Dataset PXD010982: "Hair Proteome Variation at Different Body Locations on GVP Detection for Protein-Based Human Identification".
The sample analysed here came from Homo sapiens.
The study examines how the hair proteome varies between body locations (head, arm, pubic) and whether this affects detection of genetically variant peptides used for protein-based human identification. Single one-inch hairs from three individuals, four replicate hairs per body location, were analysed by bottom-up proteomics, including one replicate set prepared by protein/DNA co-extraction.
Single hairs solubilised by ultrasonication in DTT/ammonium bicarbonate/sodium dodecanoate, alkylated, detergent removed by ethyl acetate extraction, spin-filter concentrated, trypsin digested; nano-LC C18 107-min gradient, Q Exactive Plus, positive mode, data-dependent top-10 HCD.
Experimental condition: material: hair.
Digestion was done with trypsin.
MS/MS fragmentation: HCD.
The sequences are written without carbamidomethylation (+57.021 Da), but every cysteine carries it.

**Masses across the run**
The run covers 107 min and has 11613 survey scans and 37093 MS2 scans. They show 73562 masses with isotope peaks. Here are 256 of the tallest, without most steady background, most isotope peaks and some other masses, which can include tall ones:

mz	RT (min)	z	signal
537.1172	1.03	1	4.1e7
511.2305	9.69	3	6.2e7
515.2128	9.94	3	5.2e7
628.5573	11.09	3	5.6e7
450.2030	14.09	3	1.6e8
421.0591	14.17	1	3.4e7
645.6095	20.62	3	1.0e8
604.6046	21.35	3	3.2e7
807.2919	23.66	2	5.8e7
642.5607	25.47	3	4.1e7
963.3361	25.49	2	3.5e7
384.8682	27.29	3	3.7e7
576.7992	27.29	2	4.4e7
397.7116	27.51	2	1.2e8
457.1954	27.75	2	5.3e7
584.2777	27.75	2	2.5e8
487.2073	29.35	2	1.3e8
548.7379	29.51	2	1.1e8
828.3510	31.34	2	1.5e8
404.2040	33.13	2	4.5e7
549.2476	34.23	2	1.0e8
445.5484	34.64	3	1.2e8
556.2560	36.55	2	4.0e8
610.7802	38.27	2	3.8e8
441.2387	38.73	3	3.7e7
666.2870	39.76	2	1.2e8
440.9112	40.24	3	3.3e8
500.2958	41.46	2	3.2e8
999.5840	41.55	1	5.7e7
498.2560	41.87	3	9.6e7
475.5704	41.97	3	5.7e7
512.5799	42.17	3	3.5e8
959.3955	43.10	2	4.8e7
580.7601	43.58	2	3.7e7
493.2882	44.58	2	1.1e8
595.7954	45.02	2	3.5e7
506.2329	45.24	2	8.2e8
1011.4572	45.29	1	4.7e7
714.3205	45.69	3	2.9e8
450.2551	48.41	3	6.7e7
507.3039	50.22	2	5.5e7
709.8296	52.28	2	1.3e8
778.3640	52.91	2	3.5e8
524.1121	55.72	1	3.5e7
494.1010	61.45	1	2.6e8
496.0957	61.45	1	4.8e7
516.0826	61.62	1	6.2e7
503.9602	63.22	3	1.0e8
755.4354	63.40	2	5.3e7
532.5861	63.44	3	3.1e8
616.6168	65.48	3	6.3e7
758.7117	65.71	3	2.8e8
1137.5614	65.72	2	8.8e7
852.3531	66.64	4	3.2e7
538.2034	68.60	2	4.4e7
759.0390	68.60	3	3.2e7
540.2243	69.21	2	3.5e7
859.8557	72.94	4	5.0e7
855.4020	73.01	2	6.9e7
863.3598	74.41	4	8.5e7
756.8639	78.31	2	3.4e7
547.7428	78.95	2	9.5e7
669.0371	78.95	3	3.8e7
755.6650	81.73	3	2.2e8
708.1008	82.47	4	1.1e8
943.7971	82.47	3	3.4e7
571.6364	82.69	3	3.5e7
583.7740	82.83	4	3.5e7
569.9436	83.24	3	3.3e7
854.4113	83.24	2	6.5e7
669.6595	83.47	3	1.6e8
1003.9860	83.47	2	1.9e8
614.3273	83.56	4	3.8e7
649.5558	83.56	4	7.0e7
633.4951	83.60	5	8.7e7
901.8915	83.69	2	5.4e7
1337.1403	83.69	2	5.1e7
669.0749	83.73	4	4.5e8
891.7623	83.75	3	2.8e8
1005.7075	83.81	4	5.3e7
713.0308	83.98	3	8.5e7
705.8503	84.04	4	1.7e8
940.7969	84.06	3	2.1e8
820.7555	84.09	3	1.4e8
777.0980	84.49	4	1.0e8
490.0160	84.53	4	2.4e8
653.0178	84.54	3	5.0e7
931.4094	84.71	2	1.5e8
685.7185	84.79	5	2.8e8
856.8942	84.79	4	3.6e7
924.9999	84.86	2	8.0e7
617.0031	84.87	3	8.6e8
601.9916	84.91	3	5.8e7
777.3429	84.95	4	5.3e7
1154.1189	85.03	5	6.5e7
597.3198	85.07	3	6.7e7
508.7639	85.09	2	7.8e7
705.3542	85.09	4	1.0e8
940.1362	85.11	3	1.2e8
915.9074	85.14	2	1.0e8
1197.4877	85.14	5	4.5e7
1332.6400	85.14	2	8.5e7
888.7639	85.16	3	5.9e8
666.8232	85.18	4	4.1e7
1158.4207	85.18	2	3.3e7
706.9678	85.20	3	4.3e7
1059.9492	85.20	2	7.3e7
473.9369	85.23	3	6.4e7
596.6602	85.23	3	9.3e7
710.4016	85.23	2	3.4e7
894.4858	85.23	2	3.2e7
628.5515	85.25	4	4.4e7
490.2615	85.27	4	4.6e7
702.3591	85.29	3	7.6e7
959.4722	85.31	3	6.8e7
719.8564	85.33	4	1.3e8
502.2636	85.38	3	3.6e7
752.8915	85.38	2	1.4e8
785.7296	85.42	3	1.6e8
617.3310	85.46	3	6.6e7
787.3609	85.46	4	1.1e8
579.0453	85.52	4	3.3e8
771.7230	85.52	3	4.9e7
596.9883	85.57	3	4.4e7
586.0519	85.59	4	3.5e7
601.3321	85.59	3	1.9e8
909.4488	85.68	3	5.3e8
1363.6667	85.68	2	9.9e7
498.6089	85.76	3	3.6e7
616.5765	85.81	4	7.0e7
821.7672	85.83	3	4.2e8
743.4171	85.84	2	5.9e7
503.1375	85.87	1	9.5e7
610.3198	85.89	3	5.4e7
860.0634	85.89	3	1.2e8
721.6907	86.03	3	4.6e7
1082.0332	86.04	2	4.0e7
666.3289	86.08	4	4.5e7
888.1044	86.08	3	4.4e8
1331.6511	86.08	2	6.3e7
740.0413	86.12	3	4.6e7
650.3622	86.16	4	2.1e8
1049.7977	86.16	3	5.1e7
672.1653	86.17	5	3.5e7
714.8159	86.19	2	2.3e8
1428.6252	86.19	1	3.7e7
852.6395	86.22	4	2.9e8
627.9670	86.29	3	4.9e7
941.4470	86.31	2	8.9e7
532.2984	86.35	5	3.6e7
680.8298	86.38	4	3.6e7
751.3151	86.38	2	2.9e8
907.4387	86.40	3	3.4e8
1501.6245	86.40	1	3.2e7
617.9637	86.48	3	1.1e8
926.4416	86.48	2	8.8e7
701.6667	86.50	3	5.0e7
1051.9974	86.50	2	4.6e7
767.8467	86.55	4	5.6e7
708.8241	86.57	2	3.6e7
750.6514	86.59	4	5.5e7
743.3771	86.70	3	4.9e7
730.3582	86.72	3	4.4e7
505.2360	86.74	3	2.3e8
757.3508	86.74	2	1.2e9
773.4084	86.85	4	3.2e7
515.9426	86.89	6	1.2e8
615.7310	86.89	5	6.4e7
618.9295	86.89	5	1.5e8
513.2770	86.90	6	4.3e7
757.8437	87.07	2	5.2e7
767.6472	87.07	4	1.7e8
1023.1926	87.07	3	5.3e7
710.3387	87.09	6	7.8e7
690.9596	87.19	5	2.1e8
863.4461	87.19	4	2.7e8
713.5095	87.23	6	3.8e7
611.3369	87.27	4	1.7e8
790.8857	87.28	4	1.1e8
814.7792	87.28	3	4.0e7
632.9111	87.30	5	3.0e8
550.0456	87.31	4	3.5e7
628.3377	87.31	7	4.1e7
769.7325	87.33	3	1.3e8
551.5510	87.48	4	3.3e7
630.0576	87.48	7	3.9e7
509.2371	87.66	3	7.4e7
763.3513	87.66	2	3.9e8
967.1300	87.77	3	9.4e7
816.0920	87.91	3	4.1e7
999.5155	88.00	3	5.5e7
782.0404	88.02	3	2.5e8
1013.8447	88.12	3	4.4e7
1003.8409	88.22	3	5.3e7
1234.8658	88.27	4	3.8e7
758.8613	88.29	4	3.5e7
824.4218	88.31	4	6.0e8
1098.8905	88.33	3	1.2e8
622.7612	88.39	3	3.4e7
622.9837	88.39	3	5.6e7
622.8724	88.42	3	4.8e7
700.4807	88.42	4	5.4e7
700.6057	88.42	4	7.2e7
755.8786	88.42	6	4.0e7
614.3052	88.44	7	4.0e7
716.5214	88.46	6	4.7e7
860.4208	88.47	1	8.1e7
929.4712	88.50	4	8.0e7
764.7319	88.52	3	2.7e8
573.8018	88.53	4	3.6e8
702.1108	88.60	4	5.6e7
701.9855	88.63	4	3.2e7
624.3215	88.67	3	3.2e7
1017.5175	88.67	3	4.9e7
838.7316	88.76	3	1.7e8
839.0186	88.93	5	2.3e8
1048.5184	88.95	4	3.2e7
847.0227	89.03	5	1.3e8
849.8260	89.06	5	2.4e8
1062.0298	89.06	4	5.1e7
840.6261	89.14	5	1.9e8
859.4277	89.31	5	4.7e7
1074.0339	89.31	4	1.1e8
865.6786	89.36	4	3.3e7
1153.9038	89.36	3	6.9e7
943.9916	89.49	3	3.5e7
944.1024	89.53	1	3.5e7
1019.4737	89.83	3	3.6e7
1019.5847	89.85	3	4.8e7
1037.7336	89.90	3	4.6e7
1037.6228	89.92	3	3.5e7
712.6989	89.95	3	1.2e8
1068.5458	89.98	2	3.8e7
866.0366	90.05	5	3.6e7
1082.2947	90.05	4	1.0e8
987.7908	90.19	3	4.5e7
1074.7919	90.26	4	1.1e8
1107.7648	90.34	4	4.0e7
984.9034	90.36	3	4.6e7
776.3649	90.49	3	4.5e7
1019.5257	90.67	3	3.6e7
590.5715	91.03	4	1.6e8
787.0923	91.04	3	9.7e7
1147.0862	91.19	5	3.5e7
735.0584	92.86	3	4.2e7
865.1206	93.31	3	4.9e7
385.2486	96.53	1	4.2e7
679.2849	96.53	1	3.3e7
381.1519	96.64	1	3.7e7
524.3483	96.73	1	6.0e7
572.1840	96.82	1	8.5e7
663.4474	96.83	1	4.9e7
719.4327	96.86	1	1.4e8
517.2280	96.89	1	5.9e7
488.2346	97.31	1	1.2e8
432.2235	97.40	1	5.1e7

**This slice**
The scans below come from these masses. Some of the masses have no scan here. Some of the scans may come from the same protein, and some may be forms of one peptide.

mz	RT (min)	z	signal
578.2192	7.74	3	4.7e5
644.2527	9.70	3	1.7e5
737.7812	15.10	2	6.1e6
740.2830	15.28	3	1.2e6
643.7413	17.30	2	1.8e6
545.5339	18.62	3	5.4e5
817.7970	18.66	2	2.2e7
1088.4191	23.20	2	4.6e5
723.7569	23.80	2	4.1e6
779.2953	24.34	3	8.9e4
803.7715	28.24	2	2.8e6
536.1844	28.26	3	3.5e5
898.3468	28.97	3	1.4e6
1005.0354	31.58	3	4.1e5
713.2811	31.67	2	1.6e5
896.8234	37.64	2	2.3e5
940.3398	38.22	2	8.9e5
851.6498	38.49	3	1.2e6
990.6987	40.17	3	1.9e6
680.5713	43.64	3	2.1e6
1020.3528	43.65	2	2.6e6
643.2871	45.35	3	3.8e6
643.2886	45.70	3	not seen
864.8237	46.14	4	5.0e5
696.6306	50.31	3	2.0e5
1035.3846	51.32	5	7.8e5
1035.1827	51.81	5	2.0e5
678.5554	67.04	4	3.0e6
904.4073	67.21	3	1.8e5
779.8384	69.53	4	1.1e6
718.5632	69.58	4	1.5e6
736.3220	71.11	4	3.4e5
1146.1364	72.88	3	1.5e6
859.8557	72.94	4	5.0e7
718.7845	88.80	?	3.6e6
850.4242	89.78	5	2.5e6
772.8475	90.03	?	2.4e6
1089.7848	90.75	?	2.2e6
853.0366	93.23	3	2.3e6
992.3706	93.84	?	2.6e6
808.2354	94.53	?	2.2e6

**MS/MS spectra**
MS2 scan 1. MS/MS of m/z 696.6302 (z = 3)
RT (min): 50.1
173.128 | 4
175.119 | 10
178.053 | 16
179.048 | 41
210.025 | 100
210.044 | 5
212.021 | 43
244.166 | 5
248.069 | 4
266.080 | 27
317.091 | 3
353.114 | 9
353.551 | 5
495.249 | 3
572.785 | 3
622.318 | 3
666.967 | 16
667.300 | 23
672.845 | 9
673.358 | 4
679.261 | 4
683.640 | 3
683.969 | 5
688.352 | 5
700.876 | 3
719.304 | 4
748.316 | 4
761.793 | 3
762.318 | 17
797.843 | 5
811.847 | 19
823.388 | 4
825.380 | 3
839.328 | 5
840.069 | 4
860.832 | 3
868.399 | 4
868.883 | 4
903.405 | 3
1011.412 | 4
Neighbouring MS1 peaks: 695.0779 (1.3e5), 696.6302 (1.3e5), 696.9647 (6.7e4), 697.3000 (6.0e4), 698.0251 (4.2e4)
Peptide: VSCHTTCYRPTCVISSC 90%
What each peak is:
- y1, 179.048
- y2-H2O, 248.069
- y2, 266.080
- y3, 353.114
- b12++, 762.318
- b13++, 811.847
- b14++, 868.399
- b15-NH3++, 903.405

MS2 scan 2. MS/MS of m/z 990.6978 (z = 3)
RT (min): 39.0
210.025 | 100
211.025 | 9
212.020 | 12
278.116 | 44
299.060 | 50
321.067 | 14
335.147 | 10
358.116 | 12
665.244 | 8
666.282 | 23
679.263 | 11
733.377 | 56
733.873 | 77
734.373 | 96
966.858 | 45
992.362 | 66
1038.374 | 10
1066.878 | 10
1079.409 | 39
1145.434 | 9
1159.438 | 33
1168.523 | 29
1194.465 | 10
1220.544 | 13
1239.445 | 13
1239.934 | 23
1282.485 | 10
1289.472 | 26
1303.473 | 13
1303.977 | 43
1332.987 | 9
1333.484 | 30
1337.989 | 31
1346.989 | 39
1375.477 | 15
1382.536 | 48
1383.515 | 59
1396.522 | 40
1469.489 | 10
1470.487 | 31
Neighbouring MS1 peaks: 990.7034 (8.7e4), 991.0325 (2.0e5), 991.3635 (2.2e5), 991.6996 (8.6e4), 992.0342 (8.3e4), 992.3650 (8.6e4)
Peptide: TTCCRPSCCVSSCCRPQCCQSVC 90%
What each peak is:
- y2, 278.116
- b5, 679.263
- b15++, 966.858
- y8, 1038.374
- b17++, 1079.409
- b18++, 1159.438
- y9, 1194.465
- b19++, 1239.445
- b10, 1282.485
- b20++, 1303.473
- b21-H2O++, 1337.989
- b21++, 1346.989
- y21-H2O++, 1375.477
- b22++, 1396.522

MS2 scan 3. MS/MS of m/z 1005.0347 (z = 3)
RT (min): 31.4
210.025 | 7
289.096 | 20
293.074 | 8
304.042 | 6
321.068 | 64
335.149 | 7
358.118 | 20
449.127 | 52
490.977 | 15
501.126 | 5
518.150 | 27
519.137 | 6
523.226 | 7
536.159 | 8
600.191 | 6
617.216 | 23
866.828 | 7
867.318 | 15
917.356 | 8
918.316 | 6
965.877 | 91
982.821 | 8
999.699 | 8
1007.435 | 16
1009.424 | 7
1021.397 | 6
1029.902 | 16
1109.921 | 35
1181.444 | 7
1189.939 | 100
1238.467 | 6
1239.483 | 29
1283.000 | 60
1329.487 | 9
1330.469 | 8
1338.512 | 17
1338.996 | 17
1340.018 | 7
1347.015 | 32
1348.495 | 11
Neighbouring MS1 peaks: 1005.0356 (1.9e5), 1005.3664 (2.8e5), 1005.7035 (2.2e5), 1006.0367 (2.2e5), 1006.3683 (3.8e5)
Peptide: CCQSVCCQPTCSRPSCCQTTCCR 99%
What each peak is:
- CQ internal, 289.096
- a2, 293.074
- b2, 321.068
- y2, 335.149
- b3, 449.127
- b4-H2O, 518.150
- b4-NH3, 519.137
- b4, 536.159
- b5-H2O, 617.216
- y13++, 866.828
- y14++, 917.356
- y15++, 965.877
- y16-NH3++, 1021.397
- y16++, 1029.902
- y17++, 1109.921
- y18++, 1189.939
- y19++, 1239.483
- y20++, 1283.000
- y10, 1329.487
- y21-NH3++, 1338.512
- y21++, 1347.015

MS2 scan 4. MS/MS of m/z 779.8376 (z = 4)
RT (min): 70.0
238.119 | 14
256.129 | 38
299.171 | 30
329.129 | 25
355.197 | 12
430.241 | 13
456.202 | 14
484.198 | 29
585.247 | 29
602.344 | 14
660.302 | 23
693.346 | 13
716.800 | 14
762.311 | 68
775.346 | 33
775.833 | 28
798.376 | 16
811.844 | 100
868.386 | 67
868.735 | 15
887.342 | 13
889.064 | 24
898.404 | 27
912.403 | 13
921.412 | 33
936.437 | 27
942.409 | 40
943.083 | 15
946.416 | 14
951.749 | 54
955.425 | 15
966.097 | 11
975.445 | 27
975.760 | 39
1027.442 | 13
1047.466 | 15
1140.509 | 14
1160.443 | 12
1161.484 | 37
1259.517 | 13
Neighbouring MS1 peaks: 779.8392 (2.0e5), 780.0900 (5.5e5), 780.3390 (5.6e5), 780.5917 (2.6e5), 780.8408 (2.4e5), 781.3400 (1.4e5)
Against scan 1, this peptide measures about 1028.45 Da heavier. Recurring here: that scan's b12++, b13++ and b14++.
Peptide: VSCHTTCYRPTCVISSCPRPLCCASS 90%
What each peak is:
- b3-H2O, 329.129
- a4, 456.202
- b4, 484.198
- b5, 585.247
- b12++, 762.311
- prec-H2O++++, 775.346
- b13++, 811.844
- b14++, 868.386
- b22+++, 898.404
- b16-H2O++, 946.416
- b23+++, 951.749
- b16++, 955.425
- y9, 1047.466

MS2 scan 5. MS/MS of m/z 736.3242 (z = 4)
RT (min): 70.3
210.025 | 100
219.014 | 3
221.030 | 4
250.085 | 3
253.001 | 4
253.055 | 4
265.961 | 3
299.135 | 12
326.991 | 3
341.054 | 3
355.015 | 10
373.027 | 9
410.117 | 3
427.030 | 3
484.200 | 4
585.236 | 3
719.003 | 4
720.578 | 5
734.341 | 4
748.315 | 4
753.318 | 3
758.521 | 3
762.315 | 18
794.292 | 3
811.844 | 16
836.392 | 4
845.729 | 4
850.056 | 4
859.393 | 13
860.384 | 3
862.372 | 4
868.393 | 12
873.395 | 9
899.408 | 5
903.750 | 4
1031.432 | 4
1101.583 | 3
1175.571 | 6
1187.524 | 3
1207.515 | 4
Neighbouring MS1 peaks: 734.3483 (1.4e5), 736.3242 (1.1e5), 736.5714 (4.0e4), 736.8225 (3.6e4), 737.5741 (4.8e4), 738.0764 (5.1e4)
Compared with scan 4, the neutral mass is about 174.05 Da lighter. Recurring here: that scan's b4, b5, b12++, b13++ and b14++. Moved by the same mass: that scan's y9 to 873.395 (y7 here).
Peptide: VSCHTTCYRPTCVISSCPRPLCCA 90%
What each peak is:
- y2, 250.085
- y3, 410.117
- b4, 484.200
- b5, 585.236
- b12-H2O++, 753.318
- b12++, 762.315
- b13++, 811.844
- b14-H2O++, 859.393
- b14++, 868.393
- y7, 873.395
- y10, 1207.515

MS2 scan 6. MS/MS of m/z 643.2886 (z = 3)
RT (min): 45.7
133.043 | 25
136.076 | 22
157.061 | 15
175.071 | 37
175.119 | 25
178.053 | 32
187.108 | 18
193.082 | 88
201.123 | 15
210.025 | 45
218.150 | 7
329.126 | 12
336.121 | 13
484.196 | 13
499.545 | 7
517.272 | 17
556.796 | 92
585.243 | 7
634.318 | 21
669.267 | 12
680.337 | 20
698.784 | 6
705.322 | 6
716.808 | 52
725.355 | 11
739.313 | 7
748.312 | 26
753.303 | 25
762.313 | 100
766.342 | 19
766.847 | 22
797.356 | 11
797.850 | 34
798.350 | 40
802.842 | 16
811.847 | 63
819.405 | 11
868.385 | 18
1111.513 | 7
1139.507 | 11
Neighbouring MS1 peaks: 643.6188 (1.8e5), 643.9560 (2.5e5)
Compared with scan 1, the neutral mass is about 160.02 Da lighter. The peaks in common include scan 1's b12++, b13++ and b14++.
Peptide: VSCHTTCYRPTCVISS 90%
What each peak is:
- C(cam) immonium, 133.043
- Y immonium, 136.076
- y2-H2O, 175.071
- b2, 187.108
- y2, 193.082
- IS internal, 201.123
- b3-H2O, 329.126
- b4, 484.196
- b5, 585.243
- b12-H2O++, 753.303
- b12++, 762.313
- b13-H2O++, 802.842
- b13++, 811.847
- b14++, 868.385

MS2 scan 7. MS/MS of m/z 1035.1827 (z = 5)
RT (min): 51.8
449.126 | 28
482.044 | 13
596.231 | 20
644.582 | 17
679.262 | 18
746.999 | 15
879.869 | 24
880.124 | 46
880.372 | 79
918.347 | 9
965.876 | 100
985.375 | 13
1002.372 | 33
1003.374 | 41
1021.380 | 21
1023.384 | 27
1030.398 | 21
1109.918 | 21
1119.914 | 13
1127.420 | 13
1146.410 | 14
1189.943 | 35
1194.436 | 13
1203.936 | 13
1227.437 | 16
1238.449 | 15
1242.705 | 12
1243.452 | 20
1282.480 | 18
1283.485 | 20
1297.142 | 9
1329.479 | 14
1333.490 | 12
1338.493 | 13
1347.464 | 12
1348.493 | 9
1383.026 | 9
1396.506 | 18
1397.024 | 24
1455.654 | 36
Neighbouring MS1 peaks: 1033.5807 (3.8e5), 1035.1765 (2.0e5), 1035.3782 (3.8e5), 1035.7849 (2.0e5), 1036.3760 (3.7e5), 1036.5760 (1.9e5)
Peptide: TTCCRPSCCVSSCCRPQ(+0.98)CCQSVCCQPTCSRPSCCQTTCCR selected as M+1 70% or TTCCRPSCCVSSCCRPQCCQSVCCQ(+0.98)PTCSRPSCCQTTCCR selected as M+1 15%
What each peak is for the first candidate:
- CCQ internal, 449.126
- y4, 596.231
- b5, 679.262
- y15++, 965.876
- y7, 985.375
- y16-NH3++, 1021.380
- b8, 1023.384
- y17++, 1109.918
- y18++, 1189.943
- b10, 1282.480
- b10 isotope, 1283.485
- y30+++, 1297.142
- y10, 1329.479
- b21-H2O++, 1338.493
- b21++, 1347.464
- b22++, 1397.024

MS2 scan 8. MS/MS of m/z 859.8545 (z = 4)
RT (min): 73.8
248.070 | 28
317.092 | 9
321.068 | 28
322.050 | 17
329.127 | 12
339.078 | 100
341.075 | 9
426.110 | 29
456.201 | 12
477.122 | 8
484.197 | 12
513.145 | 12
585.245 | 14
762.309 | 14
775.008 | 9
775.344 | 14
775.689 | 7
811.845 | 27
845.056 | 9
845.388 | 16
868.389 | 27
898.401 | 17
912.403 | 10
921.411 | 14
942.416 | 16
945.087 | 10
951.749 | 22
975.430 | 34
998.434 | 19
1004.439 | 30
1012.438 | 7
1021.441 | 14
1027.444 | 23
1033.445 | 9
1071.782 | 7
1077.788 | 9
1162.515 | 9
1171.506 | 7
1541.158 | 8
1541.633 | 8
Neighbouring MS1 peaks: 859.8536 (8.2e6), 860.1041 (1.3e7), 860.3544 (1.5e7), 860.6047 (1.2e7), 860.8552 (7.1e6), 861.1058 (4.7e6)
Against scan 4, the neutral mass is about 320.07 Da heavier. The peaks in common include scan 4's b4, b5, b12++, b13++, b14++, b22+++ and b23+++.
Peptide: VSCHTTCYRPTCVISSCPRPLCCASSCC 90%
What each peak is:
- SC internal, 248.070
- y2-H2O, 321.068
- b3-H2O, 329.127
- y2, 339.078
- y3, 426.110
- a4, 456.201
- b4, 484.197
- y4, 513.145
- b5, 585.245
- b12++, 762.309
- b19+++, 775.008
- b19+++ isotope, 775.344
- b13++, 811.845
- b21+++, 845.056
- b21+++ isotope, 845.388
- b14++, 868.389
- b22+++, 898.401
- b23+++, 951.749
- b24+++, 975.430
- b25+++, 1004.439
- b26+++, 1033.445
- b26-NH3++, 1541.158

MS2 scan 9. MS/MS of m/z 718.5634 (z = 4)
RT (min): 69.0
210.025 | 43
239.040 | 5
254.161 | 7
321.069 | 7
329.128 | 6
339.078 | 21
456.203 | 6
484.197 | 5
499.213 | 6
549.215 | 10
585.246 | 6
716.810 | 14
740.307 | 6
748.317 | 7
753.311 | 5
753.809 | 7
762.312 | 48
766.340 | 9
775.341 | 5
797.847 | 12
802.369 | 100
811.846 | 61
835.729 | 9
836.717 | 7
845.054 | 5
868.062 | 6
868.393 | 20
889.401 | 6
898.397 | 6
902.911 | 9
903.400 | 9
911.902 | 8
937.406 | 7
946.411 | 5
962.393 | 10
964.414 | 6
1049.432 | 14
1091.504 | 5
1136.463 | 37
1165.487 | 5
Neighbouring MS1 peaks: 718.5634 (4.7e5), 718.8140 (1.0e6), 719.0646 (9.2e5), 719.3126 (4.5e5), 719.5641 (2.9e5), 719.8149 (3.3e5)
Compared with scan 5, this peptide measures about 71.04 Da lighter. Recurring here: scan 5's b4, b5, b12++, b13++ and b14++. Moved by the same mass: that scan's y3 to 339.078 (y2 here), y7 to 802.369 (y6 here), y10 to 1136.463 (y9 here).
Peptide: VSCHTTCYRPTCVISSCPRPLCC 99%
What each peak is:
- RP internal, 254.161
- y2-H2O, 321.069
- b3-H2O, 329.128
- y2, 339.078
- a4, 456.203
- b4, 484.197
- y4, 549.215
- b5, 585.246
- b12-H2O++, 753.311
- b12-H2O++ isotope, 753.809
- b12++, 762.312
- y6, 802.369
- b13++, 811.846
- b21+++, 845.054
- b14++, 868.393
- b22+++, 898.397
- b15++, 911.902
- b16-H2O++, 946.411
- y7, 962.393
- y8, 1049.432
- y9, 1136.463
- b9, 1165.487

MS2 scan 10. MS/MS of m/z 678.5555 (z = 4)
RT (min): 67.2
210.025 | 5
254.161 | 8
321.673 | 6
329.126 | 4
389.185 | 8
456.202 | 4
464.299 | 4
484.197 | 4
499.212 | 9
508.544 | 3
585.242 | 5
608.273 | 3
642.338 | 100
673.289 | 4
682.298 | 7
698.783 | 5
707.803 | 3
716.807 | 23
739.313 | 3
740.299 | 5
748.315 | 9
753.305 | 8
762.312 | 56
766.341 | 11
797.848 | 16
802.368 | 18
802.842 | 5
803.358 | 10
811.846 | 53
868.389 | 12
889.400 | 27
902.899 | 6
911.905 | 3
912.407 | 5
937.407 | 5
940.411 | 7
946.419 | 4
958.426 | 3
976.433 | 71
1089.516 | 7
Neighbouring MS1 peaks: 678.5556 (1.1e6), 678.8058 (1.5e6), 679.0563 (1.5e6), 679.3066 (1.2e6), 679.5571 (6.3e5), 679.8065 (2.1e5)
Against scan 9, this peptide measures about 160.03 Da lighter. Shared peaks include that scan's b4, b5, b12++, b13++, b14++ and b15++. Shifted by that mass: scan 9's y4 to 389.185 (y3 here), y6 to 642.338 (y5 here), y7 to 802.368 (y6 here), y8 to 889.400 (y7 here), y9 to 976.433 (y8 here).
Peptide: VSCHTTCYRPTCVISSCPRPLC 90%
What each peak is:
- RP internal, 254.161
- y5++, 321.673
- b3-H2O, 329.126
- y3, 389.185
- a4, 456.202
- PRPL internal, 464.299
- b4, 484.197
- b12+++, 508.544
- b5, 585.242
- b15+++, 608.273
- y5, 642.338
- b11-H2O++, 673.289
- b11++, 682.298
- b12-H2O++, 753.305
- b12++, 762.312
- y6, 802.368
- b13-H2O++, 802.842
- b13++, 811.846
- b14++, 868.389
- y7, 889.400
- b15-H2O++, 902.899
- b15++, 911.905
- b15++ isotope, 912.407
- b16-H2O++, 946.419
- y8-H2O, 958.426
- y8, 976.433
- y9, 1089.516

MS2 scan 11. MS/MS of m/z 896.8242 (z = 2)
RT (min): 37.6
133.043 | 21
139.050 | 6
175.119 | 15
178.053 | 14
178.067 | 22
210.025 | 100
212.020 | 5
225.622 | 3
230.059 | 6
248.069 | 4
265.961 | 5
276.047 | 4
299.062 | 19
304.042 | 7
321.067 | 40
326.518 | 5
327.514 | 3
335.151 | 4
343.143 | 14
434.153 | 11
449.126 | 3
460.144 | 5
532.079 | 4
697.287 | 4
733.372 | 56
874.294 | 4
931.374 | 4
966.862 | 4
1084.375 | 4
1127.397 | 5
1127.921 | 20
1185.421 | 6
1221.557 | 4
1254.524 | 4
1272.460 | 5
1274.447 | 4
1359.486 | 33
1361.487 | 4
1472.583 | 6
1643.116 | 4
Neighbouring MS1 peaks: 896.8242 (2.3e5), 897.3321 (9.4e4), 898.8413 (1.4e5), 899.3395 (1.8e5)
Peptide: CCISSCCRPSCCVS 90%
What each peak is:
- a1, 133.043
- b2, 321.067
- b3, 434.153
- b8, 1084.375
- y9, 1185.421
- y10, 1272.460
- y11, 1359.486

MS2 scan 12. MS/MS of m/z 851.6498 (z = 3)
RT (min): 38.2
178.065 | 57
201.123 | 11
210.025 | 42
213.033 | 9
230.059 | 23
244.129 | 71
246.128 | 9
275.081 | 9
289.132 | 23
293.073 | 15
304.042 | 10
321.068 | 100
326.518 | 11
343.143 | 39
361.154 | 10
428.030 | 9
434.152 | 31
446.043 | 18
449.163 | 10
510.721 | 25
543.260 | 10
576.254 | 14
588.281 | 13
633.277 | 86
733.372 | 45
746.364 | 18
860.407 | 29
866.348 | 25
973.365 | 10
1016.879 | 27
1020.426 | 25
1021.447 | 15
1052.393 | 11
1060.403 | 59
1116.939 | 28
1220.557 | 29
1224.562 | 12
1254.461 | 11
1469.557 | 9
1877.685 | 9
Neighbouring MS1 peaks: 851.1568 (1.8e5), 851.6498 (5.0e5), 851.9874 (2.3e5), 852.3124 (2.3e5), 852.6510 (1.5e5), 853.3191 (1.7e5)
Peptide: CCISSCCRPSCCVSSCCKPQ 90%
What each peak is:
- y2, 244.129
- a2, 293.073
- b2, 321.068
- CIS-H2O internal, 343.143
- CIS internal, 361.154
- b3, 434.152
- CCK internal, 449.163
- y7, 866.348
- y15++, 973.365
- y16++, 1016.879
- y17++, 1060.403
- y18++, 1116.939
- y12, 1469.557

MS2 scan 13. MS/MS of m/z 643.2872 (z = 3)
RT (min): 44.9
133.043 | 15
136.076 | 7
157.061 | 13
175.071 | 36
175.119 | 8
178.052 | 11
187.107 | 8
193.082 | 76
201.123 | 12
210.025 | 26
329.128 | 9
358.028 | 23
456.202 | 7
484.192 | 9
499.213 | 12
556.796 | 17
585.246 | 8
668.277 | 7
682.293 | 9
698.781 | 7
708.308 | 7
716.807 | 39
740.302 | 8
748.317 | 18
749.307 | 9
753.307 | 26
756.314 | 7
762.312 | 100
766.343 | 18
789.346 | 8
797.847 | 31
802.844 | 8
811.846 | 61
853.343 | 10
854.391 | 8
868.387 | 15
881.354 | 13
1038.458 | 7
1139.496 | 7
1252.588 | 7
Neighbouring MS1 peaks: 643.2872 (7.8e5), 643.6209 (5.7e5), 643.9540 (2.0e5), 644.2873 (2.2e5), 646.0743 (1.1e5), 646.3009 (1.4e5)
Same precursor as scan 6. Recurring here: that scan's b2, b4, b5, b12++, b13++, b14++ and y2.
Peptide: VSCHTTCYRPTCVISS 90%
What each peak is:
- C(cam) immonium, 133.043
- Y immonium, 136.076
- y2-H2O, 175.071
- b2, 187.107
- y2, 193.082
- IS internal, 201.123
- b3-H2O, 329.128
- a4, 456.202
- b4, 484.192
- b5, 585.246
- b6-H2O, 668.277
- b11++, 682.293
- b12-H2O++, 753.307
- b12++, 762.312
- b13-H2O++, 802.844
- b13++, 811.846
- b14++, 868.387

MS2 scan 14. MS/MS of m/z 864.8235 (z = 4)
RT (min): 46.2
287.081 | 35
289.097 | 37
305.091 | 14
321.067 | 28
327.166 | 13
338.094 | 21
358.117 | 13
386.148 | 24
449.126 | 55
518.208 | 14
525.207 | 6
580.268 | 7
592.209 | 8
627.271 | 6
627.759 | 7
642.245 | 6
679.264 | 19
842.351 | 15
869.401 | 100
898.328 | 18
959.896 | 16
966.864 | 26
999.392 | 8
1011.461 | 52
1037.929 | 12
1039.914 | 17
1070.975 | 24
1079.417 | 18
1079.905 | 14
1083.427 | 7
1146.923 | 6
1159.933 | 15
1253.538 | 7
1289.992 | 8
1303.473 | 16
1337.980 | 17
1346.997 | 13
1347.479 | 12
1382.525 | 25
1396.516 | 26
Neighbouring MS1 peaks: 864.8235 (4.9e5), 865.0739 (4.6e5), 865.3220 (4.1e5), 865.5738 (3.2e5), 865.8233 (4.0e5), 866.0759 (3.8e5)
Compared with scan 2, the neutral mass is about 486.19 Da heavier. Recurring here: scan 2's b5, b15++, b17++, b20++, b21++ and b22++.
Peptide: TTCCRPSCCVSSCCRPQCCQSVCCQPT 90%
What each peak is:
- y3-H2O, 327.166
- PQC internal, 386.148
- QCC internal, 449.126
- b9++, 592.209
- b5, 679.264
- b21+++, 898.328
- b15++, 966.864
- b17++, 1079.417
- b20++, 1303.473
- b21-H2O++, 1337.980
- b21++, 1346.997
- b22++, 1396.516

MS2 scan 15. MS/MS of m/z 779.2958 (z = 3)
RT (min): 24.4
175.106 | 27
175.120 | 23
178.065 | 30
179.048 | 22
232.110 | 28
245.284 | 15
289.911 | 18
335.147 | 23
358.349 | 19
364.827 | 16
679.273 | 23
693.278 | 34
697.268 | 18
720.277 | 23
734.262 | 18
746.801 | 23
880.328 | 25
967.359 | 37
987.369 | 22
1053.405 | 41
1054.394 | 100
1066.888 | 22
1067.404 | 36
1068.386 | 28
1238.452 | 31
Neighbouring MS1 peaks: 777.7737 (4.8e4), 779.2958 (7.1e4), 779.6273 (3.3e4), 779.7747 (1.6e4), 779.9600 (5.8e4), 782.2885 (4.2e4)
Peptide: TTCCRPSCCVSSCCRPQC 90%
What each peak is:
- a2, 175.106
- y1, 179.048
- b5, 679.273
- y5, 720.277
- y6, 880.328
- y7, 967.359
- y15++, 987.369
- y8, 1054.394
- y16++, 1067.404

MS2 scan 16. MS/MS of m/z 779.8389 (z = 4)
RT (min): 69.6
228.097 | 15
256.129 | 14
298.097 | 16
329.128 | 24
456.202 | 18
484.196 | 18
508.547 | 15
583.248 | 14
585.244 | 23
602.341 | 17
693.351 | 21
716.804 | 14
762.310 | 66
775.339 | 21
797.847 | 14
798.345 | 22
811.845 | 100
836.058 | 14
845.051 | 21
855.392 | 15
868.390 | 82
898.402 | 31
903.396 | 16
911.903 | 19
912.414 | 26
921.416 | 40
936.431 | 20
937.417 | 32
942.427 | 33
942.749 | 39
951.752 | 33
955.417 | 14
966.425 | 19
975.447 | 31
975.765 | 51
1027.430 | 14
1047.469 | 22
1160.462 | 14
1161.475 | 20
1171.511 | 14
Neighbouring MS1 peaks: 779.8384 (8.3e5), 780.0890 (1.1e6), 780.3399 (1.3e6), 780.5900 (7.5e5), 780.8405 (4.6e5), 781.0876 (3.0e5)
Same precursor as scan 4 and at about the same time. Recurring here: that scan's b5, b12++, b13++, b14++, b16++, b22+++, b23+++ and y9.
Peptide: VSCHTTCYRPTCVISSCPRPLCCASS 90%
What each peak is:
- CH internal, 298.097
- b3-H2O, 329.128
- a4, 456.202
- b4, 484.196
- b12+++, 508.547
- b9++, 583.248
- b5, 585.244
- b12++, 762.310
- prec-H2O++++, 775.339
- b13++, 811.845
- b21+++, 845.051
- b14++, 868.390
- b22+++, 898.402
- b15-NH3++, 903.396
- b15++, 911.903
- b23+++, 951.752
- b16++, 955.417
- y9, 1047.469

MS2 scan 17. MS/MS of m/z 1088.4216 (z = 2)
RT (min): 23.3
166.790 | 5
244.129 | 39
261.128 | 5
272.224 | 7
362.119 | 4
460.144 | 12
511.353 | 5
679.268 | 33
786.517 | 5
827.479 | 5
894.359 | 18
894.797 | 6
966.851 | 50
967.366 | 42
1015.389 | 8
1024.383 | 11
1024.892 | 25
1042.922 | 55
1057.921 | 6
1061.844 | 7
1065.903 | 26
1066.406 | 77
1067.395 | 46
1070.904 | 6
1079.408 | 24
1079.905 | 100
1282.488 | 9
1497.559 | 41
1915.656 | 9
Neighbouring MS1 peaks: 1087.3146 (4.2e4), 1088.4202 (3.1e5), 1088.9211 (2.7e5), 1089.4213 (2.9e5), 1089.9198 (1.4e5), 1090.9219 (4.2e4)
Relative to scan 2, the neutral mass is about 794.24 Da lighter. Recurring here: that scan's b5, b10 and b15++. Moved by the same mass: scan 2's y8 to 244.129 (y2 here).
Peptide: TTCCRPSCCVSSCCRPQ 80% or none of these 20%
What each peak is:
- y2, 244.129
- b5, 679.268
- y7, 894.359
- b15++, 966.851
- b16++, 1015.389
- prec-H2O++, 1079.408
- prec-NH3++, 1079.905
- b10, 1282.488
- y12, 1497.559
- b15-NH3, 1915.656

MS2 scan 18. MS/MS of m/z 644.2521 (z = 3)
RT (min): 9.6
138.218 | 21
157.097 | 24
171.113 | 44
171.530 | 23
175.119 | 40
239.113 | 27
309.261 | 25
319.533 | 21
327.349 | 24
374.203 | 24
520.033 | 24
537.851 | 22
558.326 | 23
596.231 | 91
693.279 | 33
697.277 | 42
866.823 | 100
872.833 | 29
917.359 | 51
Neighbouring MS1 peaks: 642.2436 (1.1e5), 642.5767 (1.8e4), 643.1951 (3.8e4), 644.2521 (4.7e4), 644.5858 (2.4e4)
Peptide: PTCSRPSCCQTTCCR 90%
What each peak is:
- a2, 171.113
- y1, 175.119
- y4, 596.231
- y5, 697.277
- y13++, 866.823
- y14++, 917.359

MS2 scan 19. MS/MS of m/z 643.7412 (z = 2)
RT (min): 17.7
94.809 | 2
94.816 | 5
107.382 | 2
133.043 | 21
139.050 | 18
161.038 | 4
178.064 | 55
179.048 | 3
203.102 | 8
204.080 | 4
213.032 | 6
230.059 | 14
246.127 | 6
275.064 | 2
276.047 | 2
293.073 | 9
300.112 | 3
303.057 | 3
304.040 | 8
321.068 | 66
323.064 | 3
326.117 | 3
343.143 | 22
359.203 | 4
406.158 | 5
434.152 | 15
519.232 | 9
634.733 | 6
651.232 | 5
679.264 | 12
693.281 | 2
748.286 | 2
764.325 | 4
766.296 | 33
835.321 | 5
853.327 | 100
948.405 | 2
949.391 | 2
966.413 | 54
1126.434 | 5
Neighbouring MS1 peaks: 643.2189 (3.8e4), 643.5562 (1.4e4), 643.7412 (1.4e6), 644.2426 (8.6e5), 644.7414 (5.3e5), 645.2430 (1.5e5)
Relative to scan 11, the neutral mass is about 506.17 Da lighter. Recurring here: that scan's b2 and b3. Shifted by that mass: scan 11's y9 to 679.264 (y5 here), y10 to 766.296 (y6 here), y11 to 853.327 (y7 here).
Peptide: CCISSCCRPS 99%
What each peak is:
- a1, 133.043
- y2, 203.102
- a2, 293.073
- b2-H2O, 303.057
- b2, 321.068
- y3, 359.203
- a3, 406.158
- b3, 434.152
- y4, 519.232
- prec-H2O++, 634.733
- y5, 679.264
- y6-H2O, 748.286
- y6, 766.296
- y7-H2O, 835.321
- y7, 853.327
- y8-H2O, 948.405
- y8-NH3, 949.391
- y8, 966.413
- y9, 1126.434

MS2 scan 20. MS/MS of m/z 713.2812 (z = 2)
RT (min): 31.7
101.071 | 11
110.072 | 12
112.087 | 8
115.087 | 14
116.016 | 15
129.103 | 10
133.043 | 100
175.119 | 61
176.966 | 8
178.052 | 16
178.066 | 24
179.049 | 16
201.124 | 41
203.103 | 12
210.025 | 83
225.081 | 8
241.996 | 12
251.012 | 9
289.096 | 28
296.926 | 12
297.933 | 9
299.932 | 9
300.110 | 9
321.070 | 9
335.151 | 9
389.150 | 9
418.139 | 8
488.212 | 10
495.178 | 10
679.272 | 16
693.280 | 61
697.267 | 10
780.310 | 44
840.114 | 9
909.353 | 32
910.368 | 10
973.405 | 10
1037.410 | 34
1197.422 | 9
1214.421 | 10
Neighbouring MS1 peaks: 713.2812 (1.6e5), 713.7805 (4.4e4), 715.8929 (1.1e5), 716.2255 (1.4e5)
Peptide: DLCQETCCRPS 99%
What each peak is:
- Q immonium, 101.071
- R-NH3 immonium, 112.087
- C(cam) immonium, 133.043
- a2, 201.124
- y2, 203.103
- b3, 389.150
- CQE internal, 418.139
- y5, 679.272
- y6, 780.310
- y7, 909.353
- y8, 1037.410
- y9, 1197.422

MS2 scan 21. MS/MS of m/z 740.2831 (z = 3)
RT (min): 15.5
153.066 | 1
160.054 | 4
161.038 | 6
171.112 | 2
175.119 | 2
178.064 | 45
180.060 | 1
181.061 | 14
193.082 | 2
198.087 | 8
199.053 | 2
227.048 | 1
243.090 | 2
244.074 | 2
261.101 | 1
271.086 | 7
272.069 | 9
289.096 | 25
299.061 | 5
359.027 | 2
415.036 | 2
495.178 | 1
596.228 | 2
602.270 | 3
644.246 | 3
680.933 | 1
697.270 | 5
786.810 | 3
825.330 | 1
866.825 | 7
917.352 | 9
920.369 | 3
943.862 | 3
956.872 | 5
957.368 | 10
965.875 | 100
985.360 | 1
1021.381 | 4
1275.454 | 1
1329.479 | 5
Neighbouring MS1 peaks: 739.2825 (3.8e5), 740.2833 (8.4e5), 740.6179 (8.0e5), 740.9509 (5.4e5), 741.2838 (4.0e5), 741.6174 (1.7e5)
Compared with scan 18, the neutral mass is about 288.09 Da heavier. Shared peaks include that scan's y1, y4, y5, y13++ and y14++.
Peptide: CQPTCSRPSCCQTTCCR 99%
What each peak is:
- y1, 175.119
- a2, 261.101
- b2-H2O, 271.086
- b2-NH3, 272.069
- b2, 289.096
- y3, 495.178
- y4, 596.228
- PTCSR internal, 602.270
- y5, 697.270
- y12++, 786.810
- y6, 825.330
- y13++, 866.825
- y14++, 917.352
- y15-H2O++, 956.872
- y15-NH3++, 957.368
- y15++, 965.875
- y7, 985.360
- y16-NH3++, 1021.381
- y10, 1329.479

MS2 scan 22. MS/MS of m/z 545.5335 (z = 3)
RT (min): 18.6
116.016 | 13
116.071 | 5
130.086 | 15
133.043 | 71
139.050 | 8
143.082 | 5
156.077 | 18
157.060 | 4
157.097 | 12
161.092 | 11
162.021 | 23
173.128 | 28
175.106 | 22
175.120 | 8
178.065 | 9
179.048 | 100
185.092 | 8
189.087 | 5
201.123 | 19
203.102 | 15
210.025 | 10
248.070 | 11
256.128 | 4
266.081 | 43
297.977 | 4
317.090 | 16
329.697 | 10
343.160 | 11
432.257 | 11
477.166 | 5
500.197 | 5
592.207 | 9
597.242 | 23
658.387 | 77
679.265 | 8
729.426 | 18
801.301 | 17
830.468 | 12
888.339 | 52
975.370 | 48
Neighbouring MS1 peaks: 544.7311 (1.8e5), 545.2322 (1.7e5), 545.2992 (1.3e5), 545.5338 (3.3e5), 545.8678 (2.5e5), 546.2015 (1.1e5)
Peptide: TTCCRPSCCVSSC 90%
What each peak is:
- C(cam) immonium, 133.043
- a2, 175.106
- y1, 179.048
- b2-H2O, 185.092
- b2, 203.102
- y2-H2O, 248.070
- y2, 266.081
- CCR internal, 477.166
- b9++, 592.207
- b5, 679.265

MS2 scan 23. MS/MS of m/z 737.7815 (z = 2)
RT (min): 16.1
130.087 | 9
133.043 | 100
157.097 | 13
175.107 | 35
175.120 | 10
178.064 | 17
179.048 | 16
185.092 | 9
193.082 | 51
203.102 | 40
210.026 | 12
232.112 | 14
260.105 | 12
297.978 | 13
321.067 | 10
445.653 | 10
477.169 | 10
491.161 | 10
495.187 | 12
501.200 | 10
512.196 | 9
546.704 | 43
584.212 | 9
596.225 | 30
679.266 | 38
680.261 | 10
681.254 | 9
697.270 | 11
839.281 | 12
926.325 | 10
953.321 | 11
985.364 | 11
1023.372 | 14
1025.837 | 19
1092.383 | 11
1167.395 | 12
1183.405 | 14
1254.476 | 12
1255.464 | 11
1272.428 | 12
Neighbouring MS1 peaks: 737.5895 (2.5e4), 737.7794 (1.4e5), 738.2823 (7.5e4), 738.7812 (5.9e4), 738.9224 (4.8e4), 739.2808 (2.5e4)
Relative to scan 22, the neutral mass is about 160.03 Da lighter. Recurring here: scan 22's b2 and b5. Shifted by that mass, divided by the ion's charge: that scan's b9++ to 512.196 (b8++ here).
Peptide: TTCCRPSCCVSS 85% or none of these 15%
What each peak is:
- C(cam) immonium, 133.043
- a2, 175.107
- b2-H2O, 185.092
- y2, 193.082
- b2, 203.102
- CCR internal, 477.169
- b8++, 512.196
- b5, 679.266
- b8, 1023.372
- b9, 1183.405

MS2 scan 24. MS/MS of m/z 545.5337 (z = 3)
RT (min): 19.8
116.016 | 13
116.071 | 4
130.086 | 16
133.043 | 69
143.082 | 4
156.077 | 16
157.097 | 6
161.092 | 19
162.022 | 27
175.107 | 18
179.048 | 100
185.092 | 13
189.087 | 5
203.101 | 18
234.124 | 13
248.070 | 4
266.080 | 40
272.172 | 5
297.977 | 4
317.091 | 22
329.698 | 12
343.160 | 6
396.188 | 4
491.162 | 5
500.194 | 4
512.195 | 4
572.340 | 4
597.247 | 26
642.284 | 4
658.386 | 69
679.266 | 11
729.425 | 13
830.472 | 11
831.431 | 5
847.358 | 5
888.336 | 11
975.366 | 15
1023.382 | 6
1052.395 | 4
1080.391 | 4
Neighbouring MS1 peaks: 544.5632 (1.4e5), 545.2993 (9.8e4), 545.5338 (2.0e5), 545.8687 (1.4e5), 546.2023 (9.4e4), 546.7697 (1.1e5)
The same precursor as scan 22. Shared peaks include scan 22's b2, b5, y1 and y2.
Peptide: TTCCRPSCCVSSC 90%
What each peak is:
- C(cam) immonium, 133.043
- a2, 175.107
- y1, 179.048
- b2-H2O, 185.092
- b2, 203.101
- y2-H2O, 248.070
- y2, 266.080
- b8++, 512.195
- b5, 679.266
- b8, 1023.382

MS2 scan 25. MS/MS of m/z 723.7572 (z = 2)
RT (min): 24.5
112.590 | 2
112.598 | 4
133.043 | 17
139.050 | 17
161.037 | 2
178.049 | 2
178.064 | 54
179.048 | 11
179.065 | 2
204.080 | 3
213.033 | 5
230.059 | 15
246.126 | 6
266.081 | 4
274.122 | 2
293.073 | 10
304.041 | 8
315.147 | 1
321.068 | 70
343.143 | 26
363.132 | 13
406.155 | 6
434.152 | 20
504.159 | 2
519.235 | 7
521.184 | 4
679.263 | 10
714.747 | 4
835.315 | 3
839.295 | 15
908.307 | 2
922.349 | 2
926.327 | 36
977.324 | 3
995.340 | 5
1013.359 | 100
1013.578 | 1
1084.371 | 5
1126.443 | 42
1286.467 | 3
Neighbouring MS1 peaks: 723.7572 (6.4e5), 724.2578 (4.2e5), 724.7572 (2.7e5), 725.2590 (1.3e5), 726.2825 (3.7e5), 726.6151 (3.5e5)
Compared with scan 19, the neutral mass is about 160.03 Da heavier. Recurring here: that scan's b2 and b3. Shifted by that mass: scan 19's y2 to 363.132 (y3 here), y3 to 519.235 (y4 here), y4 to 679.263 (y5 here), y5 to 839.295 (y6 here), y6 to 926.327 (y7 here).
Peptide: CCISSCCRPSC 99%
What each peak is:
- a1, 133.043
- y1-H2O, 161.037
- y1, 179.048
- CI-CO internal, 246.126
- y2, 266.081
- CI internal, 274.122
- a2, 293.073
- b2, 321.068
- y3, 363.132
- a3, 406.155
- b3, 434.152
- y4, 519.235
- b4, 521.184
- y5, 679.263
- prec-H2O++, 714.747
- y6, 839.295
- y7, 926.327
- y8-H2O, 995.340
- y8, 1013.359
- b8, 1084.371
- y9, 1126.443
- y10, 1286.467

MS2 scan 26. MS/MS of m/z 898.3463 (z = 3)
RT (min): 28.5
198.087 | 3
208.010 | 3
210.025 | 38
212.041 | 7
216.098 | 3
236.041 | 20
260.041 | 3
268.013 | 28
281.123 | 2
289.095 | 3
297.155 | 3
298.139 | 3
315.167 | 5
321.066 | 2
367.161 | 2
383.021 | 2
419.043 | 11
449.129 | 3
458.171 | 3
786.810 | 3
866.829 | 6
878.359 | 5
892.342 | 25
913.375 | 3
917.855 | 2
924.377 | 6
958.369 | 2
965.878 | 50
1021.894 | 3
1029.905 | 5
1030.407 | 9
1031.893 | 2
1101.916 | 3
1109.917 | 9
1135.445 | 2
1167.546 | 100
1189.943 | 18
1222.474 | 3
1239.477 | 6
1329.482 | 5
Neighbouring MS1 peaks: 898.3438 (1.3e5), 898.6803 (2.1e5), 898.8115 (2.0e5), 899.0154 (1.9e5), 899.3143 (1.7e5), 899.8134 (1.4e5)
Relative to scan 3, the neutral mass is about 320.07 Da lighter. Shared peaks include scan 3's y10, y13++, y15++, y16++, y17++, y18++ and y19++. Moved by the same mass: scan 3's b4 to 216.098 (b2 here).
Peptide: QSVCCQPTCSRPSCCQTTCCR 90%
What each peak is:
- b2-H2O, 198.087
- b2, 216.098
- b3-H2O, 297.155
- b3-NH3, 298.139
- b3, 315.167
- CCQ internal, 449.129
- b4-NH3, 458.171
- y12++, 786.810
- y13++, 866.829
- prec-H2O+++, 892.342
- y15++, 965.878
- y16++, 1029.905
- y16++ isotope, 1030.407
- y17++, 1109.917
- y18++, 1189.943
- y19++, 1239.477
- y10, 1329.482

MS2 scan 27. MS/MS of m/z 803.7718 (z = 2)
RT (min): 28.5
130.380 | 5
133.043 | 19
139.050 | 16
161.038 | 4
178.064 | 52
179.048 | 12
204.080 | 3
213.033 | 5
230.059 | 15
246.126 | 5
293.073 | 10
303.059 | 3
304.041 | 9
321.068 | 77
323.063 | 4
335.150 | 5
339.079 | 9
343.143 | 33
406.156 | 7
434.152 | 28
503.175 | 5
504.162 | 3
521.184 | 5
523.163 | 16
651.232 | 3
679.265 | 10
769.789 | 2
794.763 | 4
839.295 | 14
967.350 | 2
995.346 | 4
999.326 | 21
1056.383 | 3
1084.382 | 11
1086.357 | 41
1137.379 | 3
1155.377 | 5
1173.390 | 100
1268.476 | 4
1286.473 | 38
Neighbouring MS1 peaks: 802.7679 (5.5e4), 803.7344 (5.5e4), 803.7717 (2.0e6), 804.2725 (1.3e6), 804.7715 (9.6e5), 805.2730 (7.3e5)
Relative to scan 25, this peptide measures about 160.03 Da heavier. The peaks in common include that scan's b2, b3, b4, b8 and y1. Moved by the same mass: that scan's y3 to 523.163 (y4 here), y4 to 679.265 (y5 here), y5 to 839.295 (y6 here), y6 to 999.326 (y7 here), y7 to 1086.357 (y8 here).
Peptide: CCISSCCRPSCC 99%
What each peak is:
- a1, 133.043
- y1-H2O, 161.038
- y1, 179.048
- a2, 293.073
- b2-H2O, 303.059
- b2, 321.068
- y2, 339.079
- a3, 406.156
- b3, 434.152
- b4-H2O, 503.175
- b4, 521.184
- y4, 523.163
- y5, 679.265
- prec-H2O++, 794.763
- y6, 839.295
- y7, 999.326
- a8, 1056.383
- b8, 1084.382
- y8, 1086.357
- y9-H2O, 1155.377
- y9, 1173.390
- y10, 1286.473

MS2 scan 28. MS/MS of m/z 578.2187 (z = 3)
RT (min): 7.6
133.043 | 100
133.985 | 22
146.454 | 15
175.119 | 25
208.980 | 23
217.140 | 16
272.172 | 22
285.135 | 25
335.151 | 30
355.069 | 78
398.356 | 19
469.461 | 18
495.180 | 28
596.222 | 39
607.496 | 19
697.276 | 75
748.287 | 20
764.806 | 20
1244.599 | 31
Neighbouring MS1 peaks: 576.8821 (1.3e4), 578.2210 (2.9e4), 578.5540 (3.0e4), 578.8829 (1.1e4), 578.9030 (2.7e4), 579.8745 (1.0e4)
Relative to scan 18, this peptide measures about 198.10 Da lighter. Shared peaks include scan 18's y1, y4 and y5.
Peptide: CSRPSCCQTTCCR 99%
What each peak is:
- a1, 133.043
- y1, 175.119
- y2, 335.151
- y3, 495.180
- y4, 596.222
- y5, 697.276
- b6, 748.287

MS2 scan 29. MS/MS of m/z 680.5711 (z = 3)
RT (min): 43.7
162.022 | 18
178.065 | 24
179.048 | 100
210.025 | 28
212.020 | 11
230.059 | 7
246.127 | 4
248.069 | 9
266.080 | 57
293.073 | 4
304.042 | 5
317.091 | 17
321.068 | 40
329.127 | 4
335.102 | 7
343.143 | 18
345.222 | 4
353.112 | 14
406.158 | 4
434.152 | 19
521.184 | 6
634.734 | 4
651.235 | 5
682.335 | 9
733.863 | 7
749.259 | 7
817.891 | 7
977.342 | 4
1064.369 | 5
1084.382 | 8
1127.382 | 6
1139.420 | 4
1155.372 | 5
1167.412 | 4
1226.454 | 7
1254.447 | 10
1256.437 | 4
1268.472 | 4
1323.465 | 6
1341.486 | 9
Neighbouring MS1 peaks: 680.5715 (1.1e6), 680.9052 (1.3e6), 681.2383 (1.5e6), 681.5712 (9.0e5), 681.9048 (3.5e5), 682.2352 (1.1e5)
Relative to scan 11, the neutral mass is about 247.06 Da heavier. Shared peaks include scan 11's b2, b3 and b8.
Peptide: CCISSCCRPSCCVSSC 99%
What each peak is:
- y1, 179.048
- y2-H2O, 248.069
- y2, 266.080
- a2, 293.073
- b2, 321.068
- y3-H2O, 335.102
- y3, 353.112
- a3, 406.158
- b3, 434.152
- b4, 521.184
- b10++, 634.734
- b8, 1084.382
- y10-H2O, 1254.447
- b10, 1268.472

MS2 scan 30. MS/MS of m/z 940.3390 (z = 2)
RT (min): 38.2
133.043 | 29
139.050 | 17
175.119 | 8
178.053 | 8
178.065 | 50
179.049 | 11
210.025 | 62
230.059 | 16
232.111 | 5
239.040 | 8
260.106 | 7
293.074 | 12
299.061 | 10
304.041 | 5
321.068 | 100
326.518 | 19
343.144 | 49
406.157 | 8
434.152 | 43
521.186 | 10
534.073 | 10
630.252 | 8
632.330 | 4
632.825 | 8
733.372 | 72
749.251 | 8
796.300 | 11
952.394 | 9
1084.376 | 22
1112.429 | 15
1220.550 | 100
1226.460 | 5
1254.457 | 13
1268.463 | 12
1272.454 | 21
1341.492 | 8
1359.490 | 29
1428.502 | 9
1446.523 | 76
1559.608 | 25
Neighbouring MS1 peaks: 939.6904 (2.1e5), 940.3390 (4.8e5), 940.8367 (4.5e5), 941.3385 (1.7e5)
Relative to scan 11, the neutral mass is about 87.03 Da heavier. Recurring here: that scan's b2, b3 and b8. Shifted by that mass: that scan's y9 to 1272.454 (y10 here), y10 to 1359.490 (y11 here), y11 to 1446.523 (y12 here).
Peptide: CCISSCCRPSCCVSS 99%
What each peak is:
- a1, 133.043
- CV-CO internal, 232.111
- CV internal, 260.106
- a2, 293.074
- b2, 321.068
- a3, 406.157
- b3, 434.152
- b4, 521.186
- y7, 796.300
- y8, 952.394
- b8, 1084.376
- y9, 1112.429
- y10-H2O, 1254.457
- b10, 1268.463
- y10, 1272.454
- y11-H2O, 1341.492
- y11, 1359.490
- b11, 1428.502
- y12, 1446.523
- y13, 1559.608

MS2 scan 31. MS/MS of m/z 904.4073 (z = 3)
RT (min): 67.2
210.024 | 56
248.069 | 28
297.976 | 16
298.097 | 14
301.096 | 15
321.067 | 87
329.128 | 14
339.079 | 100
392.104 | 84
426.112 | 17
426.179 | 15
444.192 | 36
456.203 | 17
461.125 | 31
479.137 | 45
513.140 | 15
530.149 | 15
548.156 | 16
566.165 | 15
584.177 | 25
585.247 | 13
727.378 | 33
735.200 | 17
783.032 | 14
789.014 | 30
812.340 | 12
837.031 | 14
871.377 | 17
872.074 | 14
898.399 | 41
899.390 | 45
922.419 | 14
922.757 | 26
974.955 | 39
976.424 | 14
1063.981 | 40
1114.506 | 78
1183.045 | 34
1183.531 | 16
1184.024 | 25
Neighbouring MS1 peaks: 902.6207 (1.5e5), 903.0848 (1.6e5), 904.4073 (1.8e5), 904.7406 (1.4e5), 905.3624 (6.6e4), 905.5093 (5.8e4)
Peptide: VSCHTTCYRPTCVISSCPRPLC 60% or none of these 40%
What each peak is:
- b3-H2O, 329.128
- b5, 585.247
- y7-H2O, 871.377
- prec-H2O+++, 898.399
- y8, 976.424
- y17++, 1063.981
- y18++, 1114.506
- y19++, 1183.045

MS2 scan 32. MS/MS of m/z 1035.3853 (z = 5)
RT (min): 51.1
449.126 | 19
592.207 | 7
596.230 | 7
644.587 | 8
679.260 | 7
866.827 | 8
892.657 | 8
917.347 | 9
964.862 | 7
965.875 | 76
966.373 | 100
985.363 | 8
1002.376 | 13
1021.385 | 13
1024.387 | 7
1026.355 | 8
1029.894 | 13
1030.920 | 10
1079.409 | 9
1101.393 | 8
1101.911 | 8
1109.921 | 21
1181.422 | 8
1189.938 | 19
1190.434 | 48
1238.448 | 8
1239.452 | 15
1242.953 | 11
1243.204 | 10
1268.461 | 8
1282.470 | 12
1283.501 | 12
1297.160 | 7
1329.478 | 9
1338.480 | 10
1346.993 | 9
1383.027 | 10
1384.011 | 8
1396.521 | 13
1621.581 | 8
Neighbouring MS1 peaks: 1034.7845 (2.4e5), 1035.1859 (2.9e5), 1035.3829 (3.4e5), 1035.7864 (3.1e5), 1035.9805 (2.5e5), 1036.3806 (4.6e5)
Peptide: TTCCRPSCCVSSCCRPQCCQSVCCQPTCSRPSCCQTTCCR selected as M+3 85% or none of these 15%
What each peak is:
- QCC internal, 449.126
- b9++, 592.207
- y4, 596.230
- b5, 679.260
- y13++, 866.827
- y14++, 917.347
- y15++, 965.875
- y15++ isotope, 966.373
- y7, 985.363
- y16-NH3++, 1021.385
- y16++, 1029.894
- b17++, 1079.409
- y17-NH3++, 1101.393
- y17++, 1109.921
- y18-NH3++, 1181.422
- y18++, 1189.938
- y18++ isotope, 1190.434
- b19++, 1239.452
- b10, 1282.470
- y10, 1329.478
- b21-NH3++, 1338.480
- b21++, 1346.993
- b22++, 1396.521

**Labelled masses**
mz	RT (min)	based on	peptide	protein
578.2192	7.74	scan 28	CSRPSCCQTTCCR	KRTAP4-9 (or a close relative)
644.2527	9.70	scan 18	PTCSRPSCCQTTCCR	KRTAP4-9 (or a close relative)
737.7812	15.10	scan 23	TTCCRPSCCVSS	KRTAP4-9 (or a close relative)
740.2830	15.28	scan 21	CQPTCSRPSCCQTTCCR	KRTAP4-9 (or a close relative)
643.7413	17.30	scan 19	CCISSCCRPS	KRTAP4-9 (or a close relative)
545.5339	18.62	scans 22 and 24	TTCCRPSCCVSSC	KRTAP4-9 (or a close relative)
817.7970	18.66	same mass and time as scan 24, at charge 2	TTCCRPSCCVSSC	KRTAP4-9 (or a close relative)
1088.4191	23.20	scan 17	TTCCRPSCCVSSCCRPQ (uncertain)	KRTAP4-9 (or a close relative), if the peptide is right
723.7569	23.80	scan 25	CCISSCCRPSC	KRTAP4-9 (or a close relative)
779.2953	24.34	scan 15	TTCCRPSCCVSSCCRPQC	KRTAP4-9 (or a close relative)
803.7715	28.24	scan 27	CCISSCCRPSCC	KRTAP4-9 (or a close relative)
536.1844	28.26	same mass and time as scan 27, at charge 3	CCISSCCRPSCC	KRTAP4-9 (or a close relative)
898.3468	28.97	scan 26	QSVCCQPTCSRPSCCQTTCCR	KRTAP4-9 (or a close relative)
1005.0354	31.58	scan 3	CCQSVCCQPTCSRPSCCQTTCCR	KRTAP4-9 (or a close relative)
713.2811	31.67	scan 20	DLCQETCCRPS	KRTAP4-9 (or a close relative)
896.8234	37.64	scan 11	CCISSCCRPSCCVS	KRTAP4-9 (or a close relative)
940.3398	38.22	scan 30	CCISSCCRPSCCVSS	KRTAP4-9 (or a close relative)
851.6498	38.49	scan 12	CCISSCCRPSCCVSSCCKPQ	KRTAP4-9 (or a close relative)
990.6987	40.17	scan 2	TTCCRPSCCVSSCCRPQCCQSVC	KRTAP4-9 (or a close relative)
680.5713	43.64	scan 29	CCISSCCRPSCCVSSC	KRTAP4-9 (or a close relative)
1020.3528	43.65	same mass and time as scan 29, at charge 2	CCISSCCRPSCCVSSC	KRTAP4-9 (or a close relative)
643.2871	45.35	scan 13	VSCHTTCYRPTCVISS	KRTAP4-9 (or a close relative)
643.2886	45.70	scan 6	VSCHTTCYRPTCVISS	KRTAP4-9 (or a close relative)
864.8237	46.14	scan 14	TTCCRPSCCVSSCCRPQCCQSVCCQPT	KRTAP4-9 (or a close relative)
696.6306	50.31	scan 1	VSCHTTCYRPTCVISSC	KRTAP4-9 (or a close relative)
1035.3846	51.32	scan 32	TTCCRPSCCVSSCCRPQCCQSVCCQPTCSRPSCCQTTCCR selected as M+3	KRTAP4-9 (or a close relative)
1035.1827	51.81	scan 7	TTCCRPSCCVSSCCRPQ(+0.98)CCQSVCCQPTCSRPSCCQTTCCR selected as M+1 (uncertain)	KRTAP4-9 (or a close relative)
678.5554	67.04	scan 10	VSCHTTCYRPTCVISSCPRPLC	KRTAP4-9 (or a close relative)
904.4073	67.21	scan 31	VSCHTTCYRPTCVISSCPRPLC (uncertain)	KRTAP4-9 (or a close relative), if the peptide is right
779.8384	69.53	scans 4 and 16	VSCHTTCYRPTCVISSCPRPLCCASS	KRTAP4-9 (or a close relative)
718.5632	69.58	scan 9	VSCHTTCYRPTCVISSCPRPLCC	KRTAP4-9 (or a close relative)
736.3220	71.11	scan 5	VSCHTTCYRPTCVISSCPRPLCCA	KRTAP4-9 (or a close relative)
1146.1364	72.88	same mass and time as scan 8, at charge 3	VSCHTTCYRPTCVISSCPRPLCCASSCC	KRTAP4-9 (or a close relative)
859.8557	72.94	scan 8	VSCHTTCYRPTCVISSCPRPLCCASSCC	KRTAP4-9 (or a close relative)
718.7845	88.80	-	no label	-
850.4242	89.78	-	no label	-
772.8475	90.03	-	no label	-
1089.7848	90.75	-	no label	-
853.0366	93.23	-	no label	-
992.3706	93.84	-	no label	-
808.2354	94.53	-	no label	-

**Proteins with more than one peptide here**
- Scans 1, 2, 3, 4, 5, 6, 7, 8, 9, 10, 11, 12, 13, 14, 15, 16, 18, 19, 20, 21, 22, 23, 24, 25, 26, 27, 28, 29, 30 and 32: 26 peptides of Keratin-associated protein 4-9 (KRTAP4-9, Q9BYQ8). These scans cover residues 18-28, 37-76, 119-138 and 183-210 of its 210 residues. 20 of the peptides could also come from a close relative. Scans 17 and 31 may belong here too.